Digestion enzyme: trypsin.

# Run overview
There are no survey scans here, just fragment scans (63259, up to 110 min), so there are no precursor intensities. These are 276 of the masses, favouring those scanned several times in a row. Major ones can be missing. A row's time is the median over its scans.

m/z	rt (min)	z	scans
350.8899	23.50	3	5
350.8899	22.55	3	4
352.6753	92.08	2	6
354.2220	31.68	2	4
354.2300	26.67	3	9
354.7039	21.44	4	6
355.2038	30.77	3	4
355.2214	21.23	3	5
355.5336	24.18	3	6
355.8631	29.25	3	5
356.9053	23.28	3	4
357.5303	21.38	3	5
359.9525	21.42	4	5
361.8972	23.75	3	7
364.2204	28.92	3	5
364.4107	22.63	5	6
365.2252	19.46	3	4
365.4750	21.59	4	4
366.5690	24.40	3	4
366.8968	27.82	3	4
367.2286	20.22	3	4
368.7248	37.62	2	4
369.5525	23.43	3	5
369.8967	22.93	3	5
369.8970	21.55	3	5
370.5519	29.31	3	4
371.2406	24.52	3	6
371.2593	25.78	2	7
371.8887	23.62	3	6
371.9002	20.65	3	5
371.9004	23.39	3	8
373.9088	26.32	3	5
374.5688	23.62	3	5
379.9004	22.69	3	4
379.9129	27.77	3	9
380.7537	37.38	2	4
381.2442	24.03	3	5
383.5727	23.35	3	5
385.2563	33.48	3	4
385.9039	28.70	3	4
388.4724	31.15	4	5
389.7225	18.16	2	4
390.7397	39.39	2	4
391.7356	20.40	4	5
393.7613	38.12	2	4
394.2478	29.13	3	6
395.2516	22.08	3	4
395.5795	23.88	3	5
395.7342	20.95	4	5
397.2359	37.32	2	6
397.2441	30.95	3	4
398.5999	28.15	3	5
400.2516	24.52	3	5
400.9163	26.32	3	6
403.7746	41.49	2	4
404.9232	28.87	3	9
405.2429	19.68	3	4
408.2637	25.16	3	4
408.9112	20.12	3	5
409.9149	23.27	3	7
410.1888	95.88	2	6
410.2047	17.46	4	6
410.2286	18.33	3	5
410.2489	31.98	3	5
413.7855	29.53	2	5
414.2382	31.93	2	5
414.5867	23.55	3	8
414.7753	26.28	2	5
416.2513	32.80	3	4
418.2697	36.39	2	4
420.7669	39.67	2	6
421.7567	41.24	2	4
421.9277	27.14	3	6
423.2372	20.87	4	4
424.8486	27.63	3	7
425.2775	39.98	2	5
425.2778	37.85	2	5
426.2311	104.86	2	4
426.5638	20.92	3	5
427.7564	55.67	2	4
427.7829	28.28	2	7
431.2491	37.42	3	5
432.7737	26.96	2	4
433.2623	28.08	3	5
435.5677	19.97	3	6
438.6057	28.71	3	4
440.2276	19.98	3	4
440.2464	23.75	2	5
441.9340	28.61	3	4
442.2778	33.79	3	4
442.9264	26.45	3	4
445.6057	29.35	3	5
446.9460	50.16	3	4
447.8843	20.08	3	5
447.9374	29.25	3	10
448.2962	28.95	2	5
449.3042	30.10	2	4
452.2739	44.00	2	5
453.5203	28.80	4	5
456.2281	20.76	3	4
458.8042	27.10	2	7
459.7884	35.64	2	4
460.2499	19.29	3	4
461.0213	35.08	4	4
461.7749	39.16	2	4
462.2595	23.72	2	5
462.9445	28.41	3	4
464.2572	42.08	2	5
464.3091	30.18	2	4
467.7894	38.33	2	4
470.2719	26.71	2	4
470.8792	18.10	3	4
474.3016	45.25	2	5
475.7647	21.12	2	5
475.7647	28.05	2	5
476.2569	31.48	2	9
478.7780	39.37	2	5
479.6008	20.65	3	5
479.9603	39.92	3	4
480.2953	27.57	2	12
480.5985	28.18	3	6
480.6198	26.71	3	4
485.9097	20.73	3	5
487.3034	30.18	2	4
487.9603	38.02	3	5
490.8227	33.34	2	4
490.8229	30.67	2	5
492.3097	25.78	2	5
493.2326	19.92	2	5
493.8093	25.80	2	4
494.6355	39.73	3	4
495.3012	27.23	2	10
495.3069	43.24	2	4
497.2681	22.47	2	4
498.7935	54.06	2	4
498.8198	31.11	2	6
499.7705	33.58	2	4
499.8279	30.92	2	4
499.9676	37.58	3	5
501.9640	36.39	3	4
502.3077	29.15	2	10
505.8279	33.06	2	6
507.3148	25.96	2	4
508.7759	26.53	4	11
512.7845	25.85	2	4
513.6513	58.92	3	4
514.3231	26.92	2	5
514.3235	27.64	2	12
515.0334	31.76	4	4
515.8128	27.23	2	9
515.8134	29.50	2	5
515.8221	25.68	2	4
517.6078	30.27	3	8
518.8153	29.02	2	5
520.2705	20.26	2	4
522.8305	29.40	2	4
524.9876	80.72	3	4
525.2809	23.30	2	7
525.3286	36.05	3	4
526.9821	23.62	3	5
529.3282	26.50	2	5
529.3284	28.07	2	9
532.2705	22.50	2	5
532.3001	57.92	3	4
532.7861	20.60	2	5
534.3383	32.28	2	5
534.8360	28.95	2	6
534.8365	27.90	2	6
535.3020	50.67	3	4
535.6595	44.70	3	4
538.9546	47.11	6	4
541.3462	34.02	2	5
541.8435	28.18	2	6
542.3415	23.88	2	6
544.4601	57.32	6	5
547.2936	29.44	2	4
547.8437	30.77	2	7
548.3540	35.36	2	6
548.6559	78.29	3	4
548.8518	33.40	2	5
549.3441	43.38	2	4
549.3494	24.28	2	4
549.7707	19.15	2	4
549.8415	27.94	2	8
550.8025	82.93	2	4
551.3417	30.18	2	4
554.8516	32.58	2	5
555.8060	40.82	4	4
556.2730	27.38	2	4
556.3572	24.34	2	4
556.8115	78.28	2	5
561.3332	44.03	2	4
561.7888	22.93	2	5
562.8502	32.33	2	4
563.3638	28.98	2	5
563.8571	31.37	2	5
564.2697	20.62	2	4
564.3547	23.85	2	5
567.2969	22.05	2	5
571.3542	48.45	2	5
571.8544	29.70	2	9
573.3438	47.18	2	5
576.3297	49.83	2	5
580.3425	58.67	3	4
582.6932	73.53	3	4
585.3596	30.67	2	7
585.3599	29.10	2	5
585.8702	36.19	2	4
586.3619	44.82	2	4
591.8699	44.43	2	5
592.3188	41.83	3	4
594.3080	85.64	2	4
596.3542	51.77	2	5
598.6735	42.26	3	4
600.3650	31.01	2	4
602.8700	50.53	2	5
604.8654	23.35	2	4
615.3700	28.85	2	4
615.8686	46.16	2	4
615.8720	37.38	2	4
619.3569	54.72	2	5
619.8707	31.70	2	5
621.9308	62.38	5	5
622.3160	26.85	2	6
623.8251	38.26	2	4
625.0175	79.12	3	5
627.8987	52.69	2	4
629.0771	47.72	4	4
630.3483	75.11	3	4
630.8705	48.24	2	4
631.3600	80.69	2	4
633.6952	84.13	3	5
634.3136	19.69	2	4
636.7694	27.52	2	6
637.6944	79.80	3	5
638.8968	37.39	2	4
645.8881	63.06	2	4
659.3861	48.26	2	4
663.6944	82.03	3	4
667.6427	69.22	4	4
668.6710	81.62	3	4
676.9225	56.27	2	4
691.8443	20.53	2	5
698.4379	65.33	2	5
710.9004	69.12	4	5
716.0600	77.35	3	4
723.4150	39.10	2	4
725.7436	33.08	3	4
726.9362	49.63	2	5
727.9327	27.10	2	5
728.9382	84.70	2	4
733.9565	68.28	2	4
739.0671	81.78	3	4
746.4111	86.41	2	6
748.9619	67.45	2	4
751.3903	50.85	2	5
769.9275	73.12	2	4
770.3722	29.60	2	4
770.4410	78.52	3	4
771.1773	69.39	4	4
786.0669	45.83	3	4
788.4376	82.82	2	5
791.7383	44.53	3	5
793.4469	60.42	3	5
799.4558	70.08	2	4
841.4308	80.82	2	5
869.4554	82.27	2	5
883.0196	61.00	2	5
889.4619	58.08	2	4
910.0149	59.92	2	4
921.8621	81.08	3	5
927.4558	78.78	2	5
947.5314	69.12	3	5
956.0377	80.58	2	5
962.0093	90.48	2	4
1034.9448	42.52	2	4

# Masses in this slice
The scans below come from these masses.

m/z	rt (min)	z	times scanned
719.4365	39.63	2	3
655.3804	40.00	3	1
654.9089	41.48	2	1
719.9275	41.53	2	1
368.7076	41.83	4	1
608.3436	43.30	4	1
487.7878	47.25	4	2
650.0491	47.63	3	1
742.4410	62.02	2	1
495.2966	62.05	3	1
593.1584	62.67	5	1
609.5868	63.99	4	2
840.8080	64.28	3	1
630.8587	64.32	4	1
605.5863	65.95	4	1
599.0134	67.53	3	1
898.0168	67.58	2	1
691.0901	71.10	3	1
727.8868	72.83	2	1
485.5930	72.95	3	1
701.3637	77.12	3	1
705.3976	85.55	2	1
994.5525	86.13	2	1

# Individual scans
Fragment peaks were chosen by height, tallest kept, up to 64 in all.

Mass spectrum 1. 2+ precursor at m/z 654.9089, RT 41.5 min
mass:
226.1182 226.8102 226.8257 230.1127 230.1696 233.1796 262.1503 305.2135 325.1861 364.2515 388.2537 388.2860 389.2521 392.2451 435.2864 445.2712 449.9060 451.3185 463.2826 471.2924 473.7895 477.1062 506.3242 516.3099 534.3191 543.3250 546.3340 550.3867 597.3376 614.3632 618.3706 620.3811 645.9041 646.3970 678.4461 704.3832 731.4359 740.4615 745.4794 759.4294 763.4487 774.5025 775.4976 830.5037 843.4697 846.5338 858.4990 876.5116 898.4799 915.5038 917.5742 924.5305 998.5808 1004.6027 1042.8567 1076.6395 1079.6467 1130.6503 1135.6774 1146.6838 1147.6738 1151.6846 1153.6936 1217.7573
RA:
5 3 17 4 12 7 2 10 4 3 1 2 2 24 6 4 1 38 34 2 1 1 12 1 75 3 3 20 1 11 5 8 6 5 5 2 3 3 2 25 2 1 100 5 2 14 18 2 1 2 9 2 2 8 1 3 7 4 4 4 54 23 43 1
Proposed peptide: [+304.2071]-SAAPQVK[+304.2071] (near certain)
Marked peaks:
451.3185,y1+
550.3867,y2+
678.4461,y3+
775.4976,y4+
388.2537,y4++
846.5338,y5+
917.5742,y6+
392.2451,b1+
463.2826,b2+
534.3191,b3+
759.4294,b5+
858.4990,b6+
445.2712,b2-H2O+
516.3099,b3-H2O+
364.2515,a1+
435.2864,a2+
506.3242,a3+
731.4359,a5+
830.5037,a6+
645.9041,precursor-H2O++
646.3970,precursor-NH3++
226.1182,internal-PQ
325.1861,internal-PQV
305.2135,tag ion

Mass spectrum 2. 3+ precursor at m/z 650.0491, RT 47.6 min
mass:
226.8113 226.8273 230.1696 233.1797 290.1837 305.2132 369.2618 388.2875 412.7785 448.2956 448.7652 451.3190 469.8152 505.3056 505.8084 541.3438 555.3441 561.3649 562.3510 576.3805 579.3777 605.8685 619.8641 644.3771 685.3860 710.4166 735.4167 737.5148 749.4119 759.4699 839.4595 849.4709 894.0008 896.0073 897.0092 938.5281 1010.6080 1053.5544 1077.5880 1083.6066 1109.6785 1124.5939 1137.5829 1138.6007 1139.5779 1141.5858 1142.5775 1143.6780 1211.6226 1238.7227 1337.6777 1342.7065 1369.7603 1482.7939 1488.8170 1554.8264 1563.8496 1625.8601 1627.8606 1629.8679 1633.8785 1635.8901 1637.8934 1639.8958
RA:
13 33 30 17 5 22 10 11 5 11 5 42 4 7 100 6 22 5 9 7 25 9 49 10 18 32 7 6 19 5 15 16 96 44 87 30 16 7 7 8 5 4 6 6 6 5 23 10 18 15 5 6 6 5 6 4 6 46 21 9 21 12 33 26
Proposed peptide: [+304.2071]-K[+304.2071]SADVEMQK[+304.2071] (near certain)
Marked peaks:
451.3190,y1+
579.3777,y2+
710.4166,y3+
839.4595,y4+
938.5281,y5+
1053.5544,y6+
1124.5939,y7+
1211.6226,y8+
737.5148,b1+
369.2618,b1++
412.7785,b2++
448.2956,b3++
1010.6080,b4+
505.8084,b4++
1109.6785,b5+
555.3441,b5++
1238.7227,b6+
619.8641,b6++
1369.7603,b7+
685.3860,b7++
749.4119,b8++
561.3649,y2-H2O+
562.3510,y2-NH3+
644.3771,precursor-NH3+++
305.2132,tag ion

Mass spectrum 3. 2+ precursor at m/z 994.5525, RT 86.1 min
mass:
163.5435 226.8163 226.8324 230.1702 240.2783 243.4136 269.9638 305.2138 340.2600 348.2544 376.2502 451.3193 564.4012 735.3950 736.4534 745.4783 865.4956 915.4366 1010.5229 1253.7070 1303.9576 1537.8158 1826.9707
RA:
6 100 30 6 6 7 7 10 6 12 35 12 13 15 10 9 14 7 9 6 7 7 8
Proposed peptide: [+304.2071]-APFDQFLEGDIK[+304.2071] (near certain)
Marked peaks:
451.3193,y1+
564.4012,y2+
736.4534,y4+
865.4956,y5+
1253.7070,y8+
376.2502,b1+
735.3950,b4+
1010.5229,b6+
348.2544,a1+
305.2138,tag ion

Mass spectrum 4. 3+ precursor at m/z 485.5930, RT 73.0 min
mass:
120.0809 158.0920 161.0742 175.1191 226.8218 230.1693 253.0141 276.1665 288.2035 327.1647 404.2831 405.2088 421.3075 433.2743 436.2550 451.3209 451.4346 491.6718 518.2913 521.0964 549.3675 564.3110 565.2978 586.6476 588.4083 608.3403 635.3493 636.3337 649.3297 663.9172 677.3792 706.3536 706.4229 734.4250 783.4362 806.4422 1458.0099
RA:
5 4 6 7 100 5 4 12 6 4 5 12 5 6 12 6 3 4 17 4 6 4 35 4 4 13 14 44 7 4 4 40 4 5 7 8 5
Proposed peptide: [+304.2071]-MEALGMIETR (near certain)
Marked peaks:
175.1191,y1+
276.1665,y2+
405.2088,y3+
518.2913,y4+
649.3297,y5+
706.3536,y6+
436.2550,b1+
565.2978,b2+
636.3337,b3+
806.4422,b5+
158.0920,y1-NH3+
608.3403,a3+

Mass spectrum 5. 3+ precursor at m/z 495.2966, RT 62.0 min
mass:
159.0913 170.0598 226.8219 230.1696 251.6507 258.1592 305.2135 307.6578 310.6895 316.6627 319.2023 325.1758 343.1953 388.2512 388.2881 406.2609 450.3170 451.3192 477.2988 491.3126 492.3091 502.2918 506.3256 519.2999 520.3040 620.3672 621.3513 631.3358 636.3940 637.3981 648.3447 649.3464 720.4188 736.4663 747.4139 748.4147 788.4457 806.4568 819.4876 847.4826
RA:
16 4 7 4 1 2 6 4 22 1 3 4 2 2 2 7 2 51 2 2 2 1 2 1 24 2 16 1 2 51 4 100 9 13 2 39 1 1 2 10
Proposed peptide: [+304.2071]-TNEVVWK[+304.2071] (near certain)
Marked peaks:
451.3192,y1+
637.3981,y2+
319.2023,y2++
736.4663,y3+
406.2609,b1+
520.3040,b2+
649.3464,b3+
748.4147,b4+
847.4826,b5+
620.3672,y2-NH3+
310.6895,y2-NH3++
502.2918,b2-H2O+
631.3358,b3-H2O+
492.3091,a2+
621.3513,a3+
720.4188,a4+
819.4876,a5+
159.0913,imm. W
305.2135,tag ion

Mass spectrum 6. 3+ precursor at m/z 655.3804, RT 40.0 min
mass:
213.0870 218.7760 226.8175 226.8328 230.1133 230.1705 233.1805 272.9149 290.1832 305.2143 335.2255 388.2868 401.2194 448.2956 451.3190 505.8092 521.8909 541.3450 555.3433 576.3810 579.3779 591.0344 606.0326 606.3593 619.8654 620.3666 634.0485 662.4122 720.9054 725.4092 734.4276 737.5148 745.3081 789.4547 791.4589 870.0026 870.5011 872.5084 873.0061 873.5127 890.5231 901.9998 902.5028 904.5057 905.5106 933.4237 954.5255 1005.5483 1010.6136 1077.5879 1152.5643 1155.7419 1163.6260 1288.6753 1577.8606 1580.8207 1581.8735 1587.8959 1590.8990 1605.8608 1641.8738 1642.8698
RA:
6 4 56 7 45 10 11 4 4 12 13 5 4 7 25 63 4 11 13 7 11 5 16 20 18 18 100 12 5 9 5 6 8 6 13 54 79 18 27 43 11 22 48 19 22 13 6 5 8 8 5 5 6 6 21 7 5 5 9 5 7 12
Compared with scan 2, this peptide measures about 15.99 Da heavier. Recurring here: that scan's b1+, b3++, b4+, b4++, b5++, b6++, y1+ and y2+. Moved by the same mass: scan 2's y5+ to 954.5255.
Proposed peptide: [+304.2071]-K[+304.2071]SADVEM[+15.9949]QK[+304.2071] (near certain)
Marked peaks:
451.3190,y1+
579.3779,y2+
954.5255,y5+
737.5148,b1+
448.2956,b3++
1010.6136,b4+
505.8092,b4++
555.3433,b5++
619.8654,b6++
662.4122,y3-CH4SO+
791.4589,y4-CH4SO+
890.5231,y5-CH4SO+
1005.5483,y6-CH4SO+
1163.6260,y8-CH4SO+
634.0485,precursor-CH4SO+++
305.2143,tag ion
620.3666,b6++ isotope

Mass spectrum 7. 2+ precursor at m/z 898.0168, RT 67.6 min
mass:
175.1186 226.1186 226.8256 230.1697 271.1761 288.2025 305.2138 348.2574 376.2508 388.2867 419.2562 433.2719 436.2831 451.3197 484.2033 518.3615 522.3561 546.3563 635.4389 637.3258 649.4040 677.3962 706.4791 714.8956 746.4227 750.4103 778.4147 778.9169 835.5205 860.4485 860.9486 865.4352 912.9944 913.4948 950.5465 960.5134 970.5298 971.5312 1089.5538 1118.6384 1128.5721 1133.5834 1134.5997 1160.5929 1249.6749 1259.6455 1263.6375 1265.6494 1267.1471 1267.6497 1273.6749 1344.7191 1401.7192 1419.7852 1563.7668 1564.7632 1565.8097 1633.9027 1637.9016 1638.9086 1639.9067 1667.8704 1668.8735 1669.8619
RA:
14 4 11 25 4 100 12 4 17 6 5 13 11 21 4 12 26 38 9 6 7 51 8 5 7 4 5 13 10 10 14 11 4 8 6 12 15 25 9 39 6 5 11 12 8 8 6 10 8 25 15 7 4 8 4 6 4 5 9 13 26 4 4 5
Proposed peptide: [+304.2071]-AGLMPADEAIAK[+304.2071] (near certain)
Marked peaks:
451.3197,y1+
522.3561,y2+
635.4389,y3+
706.4791,y4+
835.5205,y5+
950.5465,y6+
1118.6384,y8+
1249.6749,y9+
1419.7852,y11+
376.2508,b1+
433.2719,b2+
546.3563,b3+
677.3962,b4+
960.5134,b7+
1089.5538,b8+
1160.5929,b9+
1273.6749,b10+
1344.7191,b11+
348.2574,a1+
518.3615,a3+
649.4040,a4+
484.2033,internal-PADEA
305.2138,tag ion

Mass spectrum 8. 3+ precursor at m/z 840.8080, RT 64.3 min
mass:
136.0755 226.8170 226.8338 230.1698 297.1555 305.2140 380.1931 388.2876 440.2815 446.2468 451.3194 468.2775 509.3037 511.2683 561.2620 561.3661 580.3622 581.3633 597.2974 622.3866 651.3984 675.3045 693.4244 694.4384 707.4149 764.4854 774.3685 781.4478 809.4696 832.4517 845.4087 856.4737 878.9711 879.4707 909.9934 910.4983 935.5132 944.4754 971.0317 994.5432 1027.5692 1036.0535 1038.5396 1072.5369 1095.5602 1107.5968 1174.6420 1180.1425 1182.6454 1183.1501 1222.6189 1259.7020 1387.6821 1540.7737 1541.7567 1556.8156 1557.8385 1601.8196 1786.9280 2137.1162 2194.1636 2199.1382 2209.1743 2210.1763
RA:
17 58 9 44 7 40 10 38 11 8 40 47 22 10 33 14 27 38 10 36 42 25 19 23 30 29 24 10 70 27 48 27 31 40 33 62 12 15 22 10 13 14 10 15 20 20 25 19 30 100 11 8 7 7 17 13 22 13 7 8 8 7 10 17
Proposed peptide: [+304.2071]-YILDGK[+304.2071]DNNDIAEK[+304.2071] (near certain)
Marked peaks:
451.3194,y1+
580.3622,y2+
651.3984,y3+
764.4854,y4+
1107.5968,y7+
1222.6189,y8+
856.4737,y10++
468.2775,b1+
581.3633,b2+
694.4384,b3+
809.4696,b4+
707.4149,b7++
878.9711,b10++
935.5132,b11++
971.0317,b12++
440.2815,a1+
136.0755,imm. Y
305.2140,tag ion
879.4707,b10++ isotope

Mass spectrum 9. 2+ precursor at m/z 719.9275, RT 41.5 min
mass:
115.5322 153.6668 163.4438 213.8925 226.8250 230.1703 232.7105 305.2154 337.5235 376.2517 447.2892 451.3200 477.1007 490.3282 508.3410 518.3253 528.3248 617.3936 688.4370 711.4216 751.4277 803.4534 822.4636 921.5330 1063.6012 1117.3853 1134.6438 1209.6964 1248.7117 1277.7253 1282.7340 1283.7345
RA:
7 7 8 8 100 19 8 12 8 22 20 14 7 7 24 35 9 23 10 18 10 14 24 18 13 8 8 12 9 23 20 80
Proposed peptide: [+304.2071]-AAAVAN[+0.9840]QGK[+304.2071] (very likely); alternatively [+304.2071]-AAAVANQ[+0.9840]GK[+304.2071] (long shot)
Positional isomers that this scan does not fully resolve.
Marked peaks (first sequence):
451.3200,y1+
508.3410,y2+
751.4277,y4+
822.4636,y5+
921.5330,y6+
1063.6012,y8+
376.2517,b1+
447.2892,b2+
518.3253,b3+
617.3936,b4+
688.4370,b5+
803.4534,b6+
490.3282,a3+
711.4216,precursor-NH3++
305.2154,tag ion

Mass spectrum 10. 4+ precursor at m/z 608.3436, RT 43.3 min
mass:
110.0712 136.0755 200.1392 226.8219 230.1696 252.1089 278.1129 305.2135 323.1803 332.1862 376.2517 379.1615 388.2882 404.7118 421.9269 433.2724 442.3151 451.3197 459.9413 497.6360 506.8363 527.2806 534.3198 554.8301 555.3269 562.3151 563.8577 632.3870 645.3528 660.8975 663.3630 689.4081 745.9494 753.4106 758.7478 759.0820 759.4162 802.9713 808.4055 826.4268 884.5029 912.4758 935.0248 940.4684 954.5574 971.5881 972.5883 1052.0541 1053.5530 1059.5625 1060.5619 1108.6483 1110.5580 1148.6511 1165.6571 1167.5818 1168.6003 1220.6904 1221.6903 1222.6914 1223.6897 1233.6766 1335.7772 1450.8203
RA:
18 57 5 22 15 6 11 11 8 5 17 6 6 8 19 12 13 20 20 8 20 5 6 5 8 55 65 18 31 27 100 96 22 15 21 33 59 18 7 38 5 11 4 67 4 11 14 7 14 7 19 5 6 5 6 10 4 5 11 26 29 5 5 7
Proposed peptide: [+304.2071]-AGETYNIGGHNEK[+304.2071]K[+304.2071] (near certain)
Marked peaks:
451.3197,y1+
442.3151,y2++
506.8363,y3++
563.8577,y4++
632.3870,y5++
421.9269,y5+++
660.8975,y6++
689.4081,y7++
459.9413,y7+++
745.9494,y8++
497.6360,y8+++
802.9713,y9++
884.5029,y10++
935.0248,y11++
376.2517,b1+
433.2724,b2+
562.3151,b3+
663.3630,b4+
826.4268,b5+
940.4684,b6+
1053.5530,b7+
645.3528,b4-H2O+
534.3198,a3+
912.4758,a6+
252.1089,internal-HN
278.1129,internal-YN
379.1615,internal-TYN
110.0712,imm. H
136.0755,imm. Y
305.2135,tag ion

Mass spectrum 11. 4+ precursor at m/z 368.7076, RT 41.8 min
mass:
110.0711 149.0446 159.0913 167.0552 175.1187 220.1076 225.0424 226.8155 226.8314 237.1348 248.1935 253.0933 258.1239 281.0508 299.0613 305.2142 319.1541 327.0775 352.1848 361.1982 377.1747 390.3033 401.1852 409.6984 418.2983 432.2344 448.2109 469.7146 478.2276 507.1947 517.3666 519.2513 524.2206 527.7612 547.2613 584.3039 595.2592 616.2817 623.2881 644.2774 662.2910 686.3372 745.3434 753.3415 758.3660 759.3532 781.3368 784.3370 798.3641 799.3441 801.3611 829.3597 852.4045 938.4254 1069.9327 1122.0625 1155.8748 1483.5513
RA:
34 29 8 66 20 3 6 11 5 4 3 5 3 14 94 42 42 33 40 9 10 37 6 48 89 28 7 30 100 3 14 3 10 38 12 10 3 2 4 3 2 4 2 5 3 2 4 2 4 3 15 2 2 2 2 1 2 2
Proposed peptide: [+304.2071]-LVHDRDAWR (near certain)
Marked peaks:
175.1187,y1+
361.1982,y2+
432.2344,y3+
547.2613,y4+
352.1848,y5++
409.6984,y6++
478.2276,y7++
319.1541,y7+++
527.7612,y8++
418.2983,b1+
517.3666,b2+
686.3372,y5-NH3+
801.3611,y6-NH3+
401.1852,y6-NH3++
938.4254,y7-NH3+
469.7146,y7-NH3++
519.2513,y8-NH3++
390.3033,a1+
237.1348,internal-VH
253.0933,internal-HD
258.1239,internal-AW
524.2206,internal-HDRD
110.0711,imm. H
159.0913,imm. W
305.2142,tag ion

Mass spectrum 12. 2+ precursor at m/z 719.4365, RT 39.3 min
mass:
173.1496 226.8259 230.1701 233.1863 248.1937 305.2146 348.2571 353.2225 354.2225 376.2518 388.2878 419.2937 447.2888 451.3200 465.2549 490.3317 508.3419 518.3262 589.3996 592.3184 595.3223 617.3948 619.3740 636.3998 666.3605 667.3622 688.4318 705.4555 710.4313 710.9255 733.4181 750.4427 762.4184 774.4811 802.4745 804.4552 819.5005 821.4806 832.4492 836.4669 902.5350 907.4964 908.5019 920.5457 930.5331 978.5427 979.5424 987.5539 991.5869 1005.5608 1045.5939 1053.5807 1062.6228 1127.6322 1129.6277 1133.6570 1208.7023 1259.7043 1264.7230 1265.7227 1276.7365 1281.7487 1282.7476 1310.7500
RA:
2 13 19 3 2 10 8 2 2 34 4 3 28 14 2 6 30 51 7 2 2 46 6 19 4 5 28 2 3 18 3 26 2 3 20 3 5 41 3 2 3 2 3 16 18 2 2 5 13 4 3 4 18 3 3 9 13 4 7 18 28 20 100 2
Compared with scan 9, the neutral mass is about 0.98 Da lighter. Recurring here: that scan's b1+, b2+, b3+, b4+, b5+, y1+ and y2+. Moved by the same mass: scan 9's b6+ to 802.4745, y4+ to 750.4427, y5+ to 821.4806, y6+ to 920.5457, y8+ to 1062.6228.
Proposed peptide: [+304.2071]-AAAVANQGK[+304.2071] (near certain)
Marked peaks:
451.3200,y1+
508.3419,y2+
636.3998,y3+
750.4427,y4+
821.4806,y5+
920.5457,y6+
991.5869,y7+
1062.6228,y8+
376.2518,b1+
447.2888,b2+
518.3262,b3+
617.3948,b4+
688.4318,b5+
802.4745,b6+
930.5331,b7+
987.5539,b8+
619.3740,y3-NH3+
733.4181,y4-NH3+
804.4552,y5-NH3+
1045.5939,y8-NH3+
348.2571,a1+
419.2937,a2+
490.3317,a3+
589.3996,a4+
774.4811,a6+
902.5350,a7+
710.4313,precursor-H2O++
710.9255,precursor-NH3++
305.2146,tag ion

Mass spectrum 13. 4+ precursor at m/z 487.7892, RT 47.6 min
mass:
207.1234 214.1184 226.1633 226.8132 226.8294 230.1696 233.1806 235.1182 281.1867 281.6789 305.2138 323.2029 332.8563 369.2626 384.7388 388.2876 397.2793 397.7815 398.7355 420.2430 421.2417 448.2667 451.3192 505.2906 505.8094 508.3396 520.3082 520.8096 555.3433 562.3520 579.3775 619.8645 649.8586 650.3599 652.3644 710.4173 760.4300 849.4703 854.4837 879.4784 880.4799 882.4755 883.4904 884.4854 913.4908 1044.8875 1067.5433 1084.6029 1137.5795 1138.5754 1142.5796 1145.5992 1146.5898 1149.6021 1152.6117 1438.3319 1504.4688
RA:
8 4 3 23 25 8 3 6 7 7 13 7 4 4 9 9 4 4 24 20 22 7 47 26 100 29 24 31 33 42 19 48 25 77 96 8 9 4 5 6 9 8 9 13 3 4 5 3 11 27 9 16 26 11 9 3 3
Same neutral mass as scan 2, in a different charge state and at about the same time. The peaks in common include that scan's b1++, b4++, b5++, b6++, y1+, y2+ and y3+.
Proposed peptide: [+304.2071]-K[+304.2071]SADVEMQK[+304.2071] (near certain)
Marked peaks:
451.3192,y1+
226.1633,y1++
579.3775,y2+
710.4173,y3+
369.2626,b1++
505.8094,b4++
555.3433,b5++
619.8645,b6++
562.3520,y2-NH3+
281.6789,y2-NH3++
305.2138,tag ion

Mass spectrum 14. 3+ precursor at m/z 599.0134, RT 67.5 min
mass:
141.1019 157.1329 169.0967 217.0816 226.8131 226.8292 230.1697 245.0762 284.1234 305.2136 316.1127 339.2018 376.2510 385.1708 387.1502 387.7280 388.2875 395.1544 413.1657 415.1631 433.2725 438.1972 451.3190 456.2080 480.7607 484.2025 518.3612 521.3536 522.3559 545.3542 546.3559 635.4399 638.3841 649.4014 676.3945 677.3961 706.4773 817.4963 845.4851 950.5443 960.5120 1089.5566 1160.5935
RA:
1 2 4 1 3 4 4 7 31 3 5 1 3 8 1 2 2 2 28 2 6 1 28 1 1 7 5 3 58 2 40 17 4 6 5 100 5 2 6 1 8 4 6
The same neutral mass as scan 7, in a different charge state and at about the same time. Recurring here: scan 7's b7+, b8+, b9+, y1+, y2+, y3+, y4+ and y6+.
Proposed peptide: [+304.2071]-AGLMPADEAIAK[+304.2071] (near certain)
Marked peaks:
451.3190,y1+
522.3559,y2+
635.4399,y3+
706.4773,y4+
950.5443,y6+
376.2510,b1+
433.2725,b2+
546.3559,b3+
677.3961,b4+
845.4851,b6+
960.5120,b7+
1089.5566,b8+
1160.5935,b9+
518.3612,a3+
649.4014,a4+
817.4963,a6+
141.1019,internal-PA-CO
169.0967,internal-PA
217.0816,internal-DE-CO
245.0762,internal-DE
284.1234,internal-PAD
316.1127,internal-ADE
387.1502,internal-ADEA
413.1657,internal-PADE
415.1631,internal-MPAD
484.2025,internal-PADEA
305.2136,tag ion

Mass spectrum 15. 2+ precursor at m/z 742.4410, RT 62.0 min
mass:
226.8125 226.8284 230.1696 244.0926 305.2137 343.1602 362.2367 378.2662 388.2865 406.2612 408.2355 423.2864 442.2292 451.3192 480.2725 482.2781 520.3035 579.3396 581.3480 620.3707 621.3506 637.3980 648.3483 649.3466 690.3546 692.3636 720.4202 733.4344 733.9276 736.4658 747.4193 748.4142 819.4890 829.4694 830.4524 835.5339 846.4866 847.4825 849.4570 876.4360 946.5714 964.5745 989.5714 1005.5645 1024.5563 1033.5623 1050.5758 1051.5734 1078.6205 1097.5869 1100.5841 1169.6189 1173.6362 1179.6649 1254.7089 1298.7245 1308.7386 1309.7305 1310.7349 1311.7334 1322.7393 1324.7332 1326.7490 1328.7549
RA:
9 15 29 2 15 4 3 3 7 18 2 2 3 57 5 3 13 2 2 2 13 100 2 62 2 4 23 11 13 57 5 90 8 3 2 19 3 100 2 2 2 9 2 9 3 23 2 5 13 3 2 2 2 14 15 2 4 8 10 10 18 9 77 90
Same neutral mass as scan 5, at another charge and at about the same time. Recurring here: that scan's b1+, b2+, b3+, b4+, b5+, y1+, y2+ and y3+.
Proposed peptide: [+304.2071]-TNEVVWK[+304.2071] (near certain)
Marked peaks:
451.3192,y1+
637.3980,y2+
736.4658,y3+
835.5339,y4+
964.5745,y5+
1078.6205,y6+
406.2612,b1+
520.3035,b2+
649.3466,b3+
748.4142,b4+
847.4825,b5+
1033.5623,b6+
620.3707,y2-NH3+
946.5714,y5-H2O+
829.4694,b5-H2O+
830.4524,b5-NH3+
378.2662,a1+
621.3506,a3+
720.4202,a4+
819.4890,a5+
1005.5645,a6+
733.4344,precursor-H2O++
733.9276,precursor-NH3++
244.0926,internal-NE
343.1602,internal-NEV
442.2292,internal-NEVV
305.2137,tag ion

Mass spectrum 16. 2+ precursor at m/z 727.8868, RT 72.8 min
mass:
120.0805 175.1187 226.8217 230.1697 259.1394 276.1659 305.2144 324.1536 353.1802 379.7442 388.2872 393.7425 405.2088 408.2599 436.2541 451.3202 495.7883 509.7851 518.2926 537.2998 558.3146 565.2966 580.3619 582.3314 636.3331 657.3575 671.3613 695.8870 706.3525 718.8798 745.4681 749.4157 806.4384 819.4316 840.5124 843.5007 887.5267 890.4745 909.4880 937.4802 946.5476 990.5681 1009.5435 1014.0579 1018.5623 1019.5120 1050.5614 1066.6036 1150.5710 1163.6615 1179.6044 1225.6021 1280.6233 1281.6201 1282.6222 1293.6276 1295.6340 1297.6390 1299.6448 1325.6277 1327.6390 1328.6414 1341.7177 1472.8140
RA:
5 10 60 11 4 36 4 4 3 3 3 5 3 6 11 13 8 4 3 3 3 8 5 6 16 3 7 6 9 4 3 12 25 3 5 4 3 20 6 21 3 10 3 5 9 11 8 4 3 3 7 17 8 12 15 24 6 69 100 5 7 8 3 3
Same neutral mass as scan 4, at another charge and at about the same time. Recurring here: scan 4's b2+, b3+, b5+, y1+, y2+, y3+, y4+ and y6+.
Proposed peptide: [+304.2071]-MEALGMIETR (near certain)
Marked peaks:
175.1187,y1+
276.1659,y2+
405.2088,y3+
518.2926,y4+
706.3525,y6+
819.4316,y7+
890.4745,y8+
1019.5120,y9+
436.2541,b1+
565.2966,b2+
636.3331,b3+
749.4157,b4+
806.4384,b5+
937.4802,b6+
1050.5614,b7+
1179.6044,b8+
259.1394,y2-NH3+
408.2599,a1+
537.2998,a2+
909.4880,a6+
718.8798,precursor-H2O++
305.2144,tag ion

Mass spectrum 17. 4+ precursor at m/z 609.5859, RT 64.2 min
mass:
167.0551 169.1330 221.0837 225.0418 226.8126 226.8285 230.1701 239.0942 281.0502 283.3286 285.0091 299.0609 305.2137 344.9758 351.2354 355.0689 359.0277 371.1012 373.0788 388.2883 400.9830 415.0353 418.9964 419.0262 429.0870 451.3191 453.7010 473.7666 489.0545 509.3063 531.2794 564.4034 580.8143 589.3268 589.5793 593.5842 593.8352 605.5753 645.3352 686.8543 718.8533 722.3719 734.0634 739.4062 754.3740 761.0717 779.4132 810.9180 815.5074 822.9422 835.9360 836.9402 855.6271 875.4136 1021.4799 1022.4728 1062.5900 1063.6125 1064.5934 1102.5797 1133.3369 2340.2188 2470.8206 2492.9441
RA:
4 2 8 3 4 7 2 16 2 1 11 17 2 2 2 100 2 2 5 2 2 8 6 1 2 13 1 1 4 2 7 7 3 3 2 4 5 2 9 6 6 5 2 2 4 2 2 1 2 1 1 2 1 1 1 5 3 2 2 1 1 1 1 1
Proposed peptide: [+304.2071]-RPVSSDDVEM[+15.9949]AINHIK[+304.2071] (very likely); alternatively [+304.2071]-RPVSSDDVEM[+15.9949]ALNHIK[+304.2071] (long shot)
Mass alone cannot separate the I and L versions.
Marked peaks (first sequence):
451.3191,y1+
564.4034,y2+
351.2354,y3++
815.5074,y4+
473.7666,b6++
531.2794,b7++
580.8143,b8++
645.3352,b9++
718.8533,b10++
754.3740,b11++
810.9180,b12++
593.5842,precursor-CH4SO++++
305.2137,tag ion
593.8352,precursor-CH4SO++++ isotope

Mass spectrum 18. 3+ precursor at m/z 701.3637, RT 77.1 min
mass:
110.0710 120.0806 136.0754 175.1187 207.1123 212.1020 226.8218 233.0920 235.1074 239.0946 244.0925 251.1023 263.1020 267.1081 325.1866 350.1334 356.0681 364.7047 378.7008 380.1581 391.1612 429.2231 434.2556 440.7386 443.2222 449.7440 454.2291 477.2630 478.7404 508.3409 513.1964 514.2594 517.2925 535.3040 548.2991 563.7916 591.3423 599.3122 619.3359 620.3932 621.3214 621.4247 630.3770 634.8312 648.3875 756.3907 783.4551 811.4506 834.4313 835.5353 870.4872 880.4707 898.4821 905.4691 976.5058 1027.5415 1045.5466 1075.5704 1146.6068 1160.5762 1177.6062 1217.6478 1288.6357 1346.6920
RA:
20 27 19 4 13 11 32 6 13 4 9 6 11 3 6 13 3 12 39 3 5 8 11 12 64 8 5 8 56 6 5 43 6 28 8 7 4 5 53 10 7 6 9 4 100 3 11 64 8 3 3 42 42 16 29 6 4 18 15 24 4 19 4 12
Proposed peptide: [+304.2071]-GDAAHEAAVAANVAMLMR (near certain)
Marked peaks:
175.1187,y1+
621.3214,y5+
834.4313,y7+
905.4691,y8+
976.5058,y9+
1075.5704,y10+
1146.6068,y11+
1217.6478,y12+
1346.6920,y13+
477.2630,b2+
548.2991,b3+
619.3359,b4+
756.3907,b5+
378.7008,b5++
443.2222,b6++
478.7404,b7++
514.2594,b8++
563.7916,b9++
599.3122,b10++
634.8312,b11++
591.3423,a4+
267.1081,internal-HE
110.0710,imm. H

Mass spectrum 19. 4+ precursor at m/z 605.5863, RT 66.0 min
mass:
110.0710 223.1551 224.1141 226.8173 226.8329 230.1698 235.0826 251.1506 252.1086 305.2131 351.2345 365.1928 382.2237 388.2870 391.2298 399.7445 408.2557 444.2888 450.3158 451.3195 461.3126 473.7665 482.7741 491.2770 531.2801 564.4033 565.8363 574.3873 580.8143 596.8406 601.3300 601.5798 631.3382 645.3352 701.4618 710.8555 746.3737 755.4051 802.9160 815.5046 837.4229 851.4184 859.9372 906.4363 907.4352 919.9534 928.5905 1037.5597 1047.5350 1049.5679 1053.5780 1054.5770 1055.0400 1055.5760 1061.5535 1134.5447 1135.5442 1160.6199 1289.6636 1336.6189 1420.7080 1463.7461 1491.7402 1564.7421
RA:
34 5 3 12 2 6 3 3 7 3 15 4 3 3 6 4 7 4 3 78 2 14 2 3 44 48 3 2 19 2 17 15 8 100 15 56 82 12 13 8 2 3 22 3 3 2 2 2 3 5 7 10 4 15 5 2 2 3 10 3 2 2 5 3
Against scan 17, the neutral mass is about 16.00 Da lighter. The peaks in common include scan 17's b6++, b7++, b8++, b9++, y1+, y2+, y3++ and y4+. Moved by the same mass, divided by the ion's charge: that scan's b10++ to 710.8555, b11++ to 746.3737, b12++ to 802.9160.
Proposed peptide: [+304.2071]-RPVSSDDVEMAINHIK[+304.2071] (very likely); alternatively [+304.2071]-RPVSSDDVEMALNHIK[+304.2071] (long shot)
Mass alone cannot separate the I and L versions.
Marked peaks (first sequence):
451.3195,y1+
564.4033,y2+
701.4618,y3+
351.2345,y3++
815.5046,y4+
408.2557,y4++
928.5905,y5+
565.8363,y7++
461.3126,b1+
473.7665,b6++
1061.5535,b7+
531.2801,b7++
1160.6199,b8+
580.8143,b8++
1289.6636,b9+
645.3352,b9++
1420.7080,b10+
710.8555,b10++
1491.7402,b11+
746.3737,b11++
802.9160,b12++
859.9372,b13++
399.7445,y4-NH3++
851.4184,b13-NH3++
919.9534,b14-NH3++
1463.7461,a11+
601.3300,precursor-NH3++++
223.1551,internal-HI-CO
224.1141,internal-NH-CO
251.1506,internal-HI
252.1086,internal-NH
365.1928,internal-INH
110.0710,imm. H
305.2131,tag ion
601.5798,precursor-NH3++++ isotope

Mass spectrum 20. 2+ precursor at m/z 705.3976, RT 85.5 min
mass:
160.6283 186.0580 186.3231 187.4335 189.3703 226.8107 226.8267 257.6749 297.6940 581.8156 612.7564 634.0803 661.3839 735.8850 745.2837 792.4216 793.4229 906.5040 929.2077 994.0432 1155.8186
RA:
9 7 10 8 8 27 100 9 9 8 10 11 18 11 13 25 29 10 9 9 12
Proposed peptide: no confident match

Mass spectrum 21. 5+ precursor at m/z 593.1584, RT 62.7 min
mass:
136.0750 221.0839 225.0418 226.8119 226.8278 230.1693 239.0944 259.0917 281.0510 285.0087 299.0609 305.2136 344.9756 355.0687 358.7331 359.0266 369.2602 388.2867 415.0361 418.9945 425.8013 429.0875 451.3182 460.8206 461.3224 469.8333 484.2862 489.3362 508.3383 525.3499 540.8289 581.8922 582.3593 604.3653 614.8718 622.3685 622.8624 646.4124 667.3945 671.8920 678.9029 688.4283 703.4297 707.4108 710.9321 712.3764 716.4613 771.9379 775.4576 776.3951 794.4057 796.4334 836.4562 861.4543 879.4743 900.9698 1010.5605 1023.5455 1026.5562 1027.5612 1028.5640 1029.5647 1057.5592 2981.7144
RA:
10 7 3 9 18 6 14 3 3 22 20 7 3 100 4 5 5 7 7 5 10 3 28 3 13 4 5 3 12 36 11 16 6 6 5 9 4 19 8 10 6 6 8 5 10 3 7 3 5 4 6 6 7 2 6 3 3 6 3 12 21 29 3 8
Proposed peptide: not identified

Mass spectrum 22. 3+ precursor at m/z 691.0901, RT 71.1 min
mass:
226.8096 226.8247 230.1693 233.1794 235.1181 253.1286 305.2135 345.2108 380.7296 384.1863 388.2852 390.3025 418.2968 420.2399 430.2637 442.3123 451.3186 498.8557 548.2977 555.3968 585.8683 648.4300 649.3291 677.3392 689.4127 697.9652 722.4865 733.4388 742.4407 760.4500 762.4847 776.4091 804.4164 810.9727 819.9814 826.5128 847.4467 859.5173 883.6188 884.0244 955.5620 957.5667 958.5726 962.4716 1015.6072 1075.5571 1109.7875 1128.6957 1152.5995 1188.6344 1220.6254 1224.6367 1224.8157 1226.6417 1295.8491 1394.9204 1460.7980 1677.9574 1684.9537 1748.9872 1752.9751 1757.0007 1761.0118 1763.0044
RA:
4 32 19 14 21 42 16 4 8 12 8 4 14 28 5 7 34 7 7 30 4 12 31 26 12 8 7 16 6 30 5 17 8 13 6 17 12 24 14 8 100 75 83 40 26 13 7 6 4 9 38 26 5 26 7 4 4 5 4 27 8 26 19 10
Proposed peptide: [+304.2071]-DQEVADLLK[+304.2071]K[+304.2071] (near certain)
Marked peaks:
451.3186,y1+
883.6188,y2+
442.3123,y2++
498.8557,y3++
1109.7875,y4+
555.3968,y4++
1224.8157,y5+
1295.8491,y6+
648.4300,y6++
1394.9204,y7+
697.9652,y7++
762.4847,y8++
826.5128,y9++
420.2399,b1+
548.2977,b2+
677.3392,b3+
776.4091,b4+
847.4467,b5+
962.4716,b6+
1075.5571,b7+
1188.6344,b8+
810.9727,b9++
305.2135,tag ion

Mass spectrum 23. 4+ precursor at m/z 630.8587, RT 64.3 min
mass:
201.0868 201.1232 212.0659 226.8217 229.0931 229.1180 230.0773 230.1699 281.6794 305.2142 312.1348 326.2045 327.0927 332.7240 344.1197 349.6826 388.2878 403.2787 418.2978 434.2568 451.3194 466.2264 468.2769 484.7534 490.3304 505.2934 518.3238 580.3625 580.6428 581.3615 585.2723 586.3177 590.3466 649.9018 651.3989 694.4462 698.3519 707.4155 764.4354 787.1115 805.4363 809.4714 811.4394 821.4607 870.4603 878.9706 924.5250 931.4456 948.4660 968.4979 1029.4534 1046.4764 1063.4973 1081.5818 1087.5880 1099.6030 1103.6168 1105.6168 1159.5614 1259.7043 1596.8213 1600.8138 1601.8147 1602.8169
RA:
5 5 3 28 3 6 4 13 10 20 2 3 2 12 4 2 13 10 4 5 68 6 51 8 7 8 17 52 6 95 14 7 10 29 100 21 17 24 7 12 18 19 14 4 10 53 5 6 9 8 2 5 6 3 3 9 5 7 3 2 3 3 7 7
The same neutral mass as scan 8, at another charge and at about the same time. Shared peaks include that scan's b2+, b3+, b4+, b7++, b10++, y1+, y2+ and y3+.
Proposed peptide: [+304.2071]-YILDGK[+304.2071]DNNDIAEK[+304.2071] (near certain)
Marked peaks:
451.3194,y1+
580.3625,y2+
651.3989,y3+
326.2045,y3++
468.2769,b1+
581.3615,b2+
694.4462,b3+
809.4714,b4+
649.9018,b6++
707.4155,b7++
764.4354,b8++
821.4607,b9++
878.9706,b10++
281.6794,y2-H2O++
870.4603,b10-NH3++
201.0868,internal-AE
201.1232,internal-LD-CO
229.0931,internal-NN
229.1180,internal-LD
230.0773,internal-DN
344.1197,internal-DNN
490.3304,internal-GK[+304.2071]
305.2142,tag ion

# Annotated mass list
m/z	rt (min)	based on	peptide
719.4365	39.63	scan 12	[+304.2071]-AAAVANQGK[+304.2071]
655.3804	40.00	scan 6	[+304.2071]-K[+304.2071]SADVEM[+15.9949]QK[+304.2071]
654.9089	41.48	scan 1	[+304.2071]-SAAPQVK[+304.2071]
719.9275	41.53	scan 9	[+304.2071]-AAAVAN[+0.9840]QGK[+304.2071] (site uncertain)
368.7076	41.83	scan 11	[+304.2071]-LVHDRDAWR
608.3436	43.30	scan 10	[+304.2071]-AGETYNIGGHNEK[+304.2071]K[+304.2071]
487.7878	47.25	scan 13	[+304.2071]-K[+304.2071]SADVEMQK[+304.2071]
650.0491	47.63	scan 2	[+304.2071]-K[+304.2071]SADVEMQK[+304.2071]
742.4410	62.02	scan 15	[+304.2071]-TNEVVWK[+304.2071]
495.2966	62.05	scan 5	[+304.2071]-TNEVVWK[+304.2071]
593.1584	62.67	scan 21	unknown
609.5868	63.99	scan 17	[+304.2071]-RPVSSDDVEM[+15.9949]AINHIK[+304.2071]
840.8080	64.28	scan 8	[+304.2071]-YILDGK[+304.2071]DNNDIAEK[+304.2071]
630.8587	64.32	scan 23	[+304.2071]-YILDGK[+304.2071]DNNDIAEK[+304.2071]
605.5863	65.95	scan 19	[+304.2071]-RPVSSDDVEMAINHIK[+304.2071]
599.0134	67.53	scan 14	[+304.2071]-AGLMPADEAIAK[+304.2071]
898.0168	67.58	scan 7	[+304.2071]-AGLMPADEAIAK[+304.2071]
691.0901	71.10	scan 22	[+304.2071]-DQEVADLLK[+304.2071]K[+304.2071]
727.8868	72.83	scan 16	[+304.2071]-MEALGMIETR
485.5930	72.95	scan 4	[+304.2071]-MEALGMIETR
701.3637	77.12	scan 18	[+304.2071]-GDAAHEAAVAANVAMLMR
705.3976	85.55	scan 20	unknown
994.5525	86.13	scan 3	[+304.2071]-APFDQFLEGDIK[+304.2071]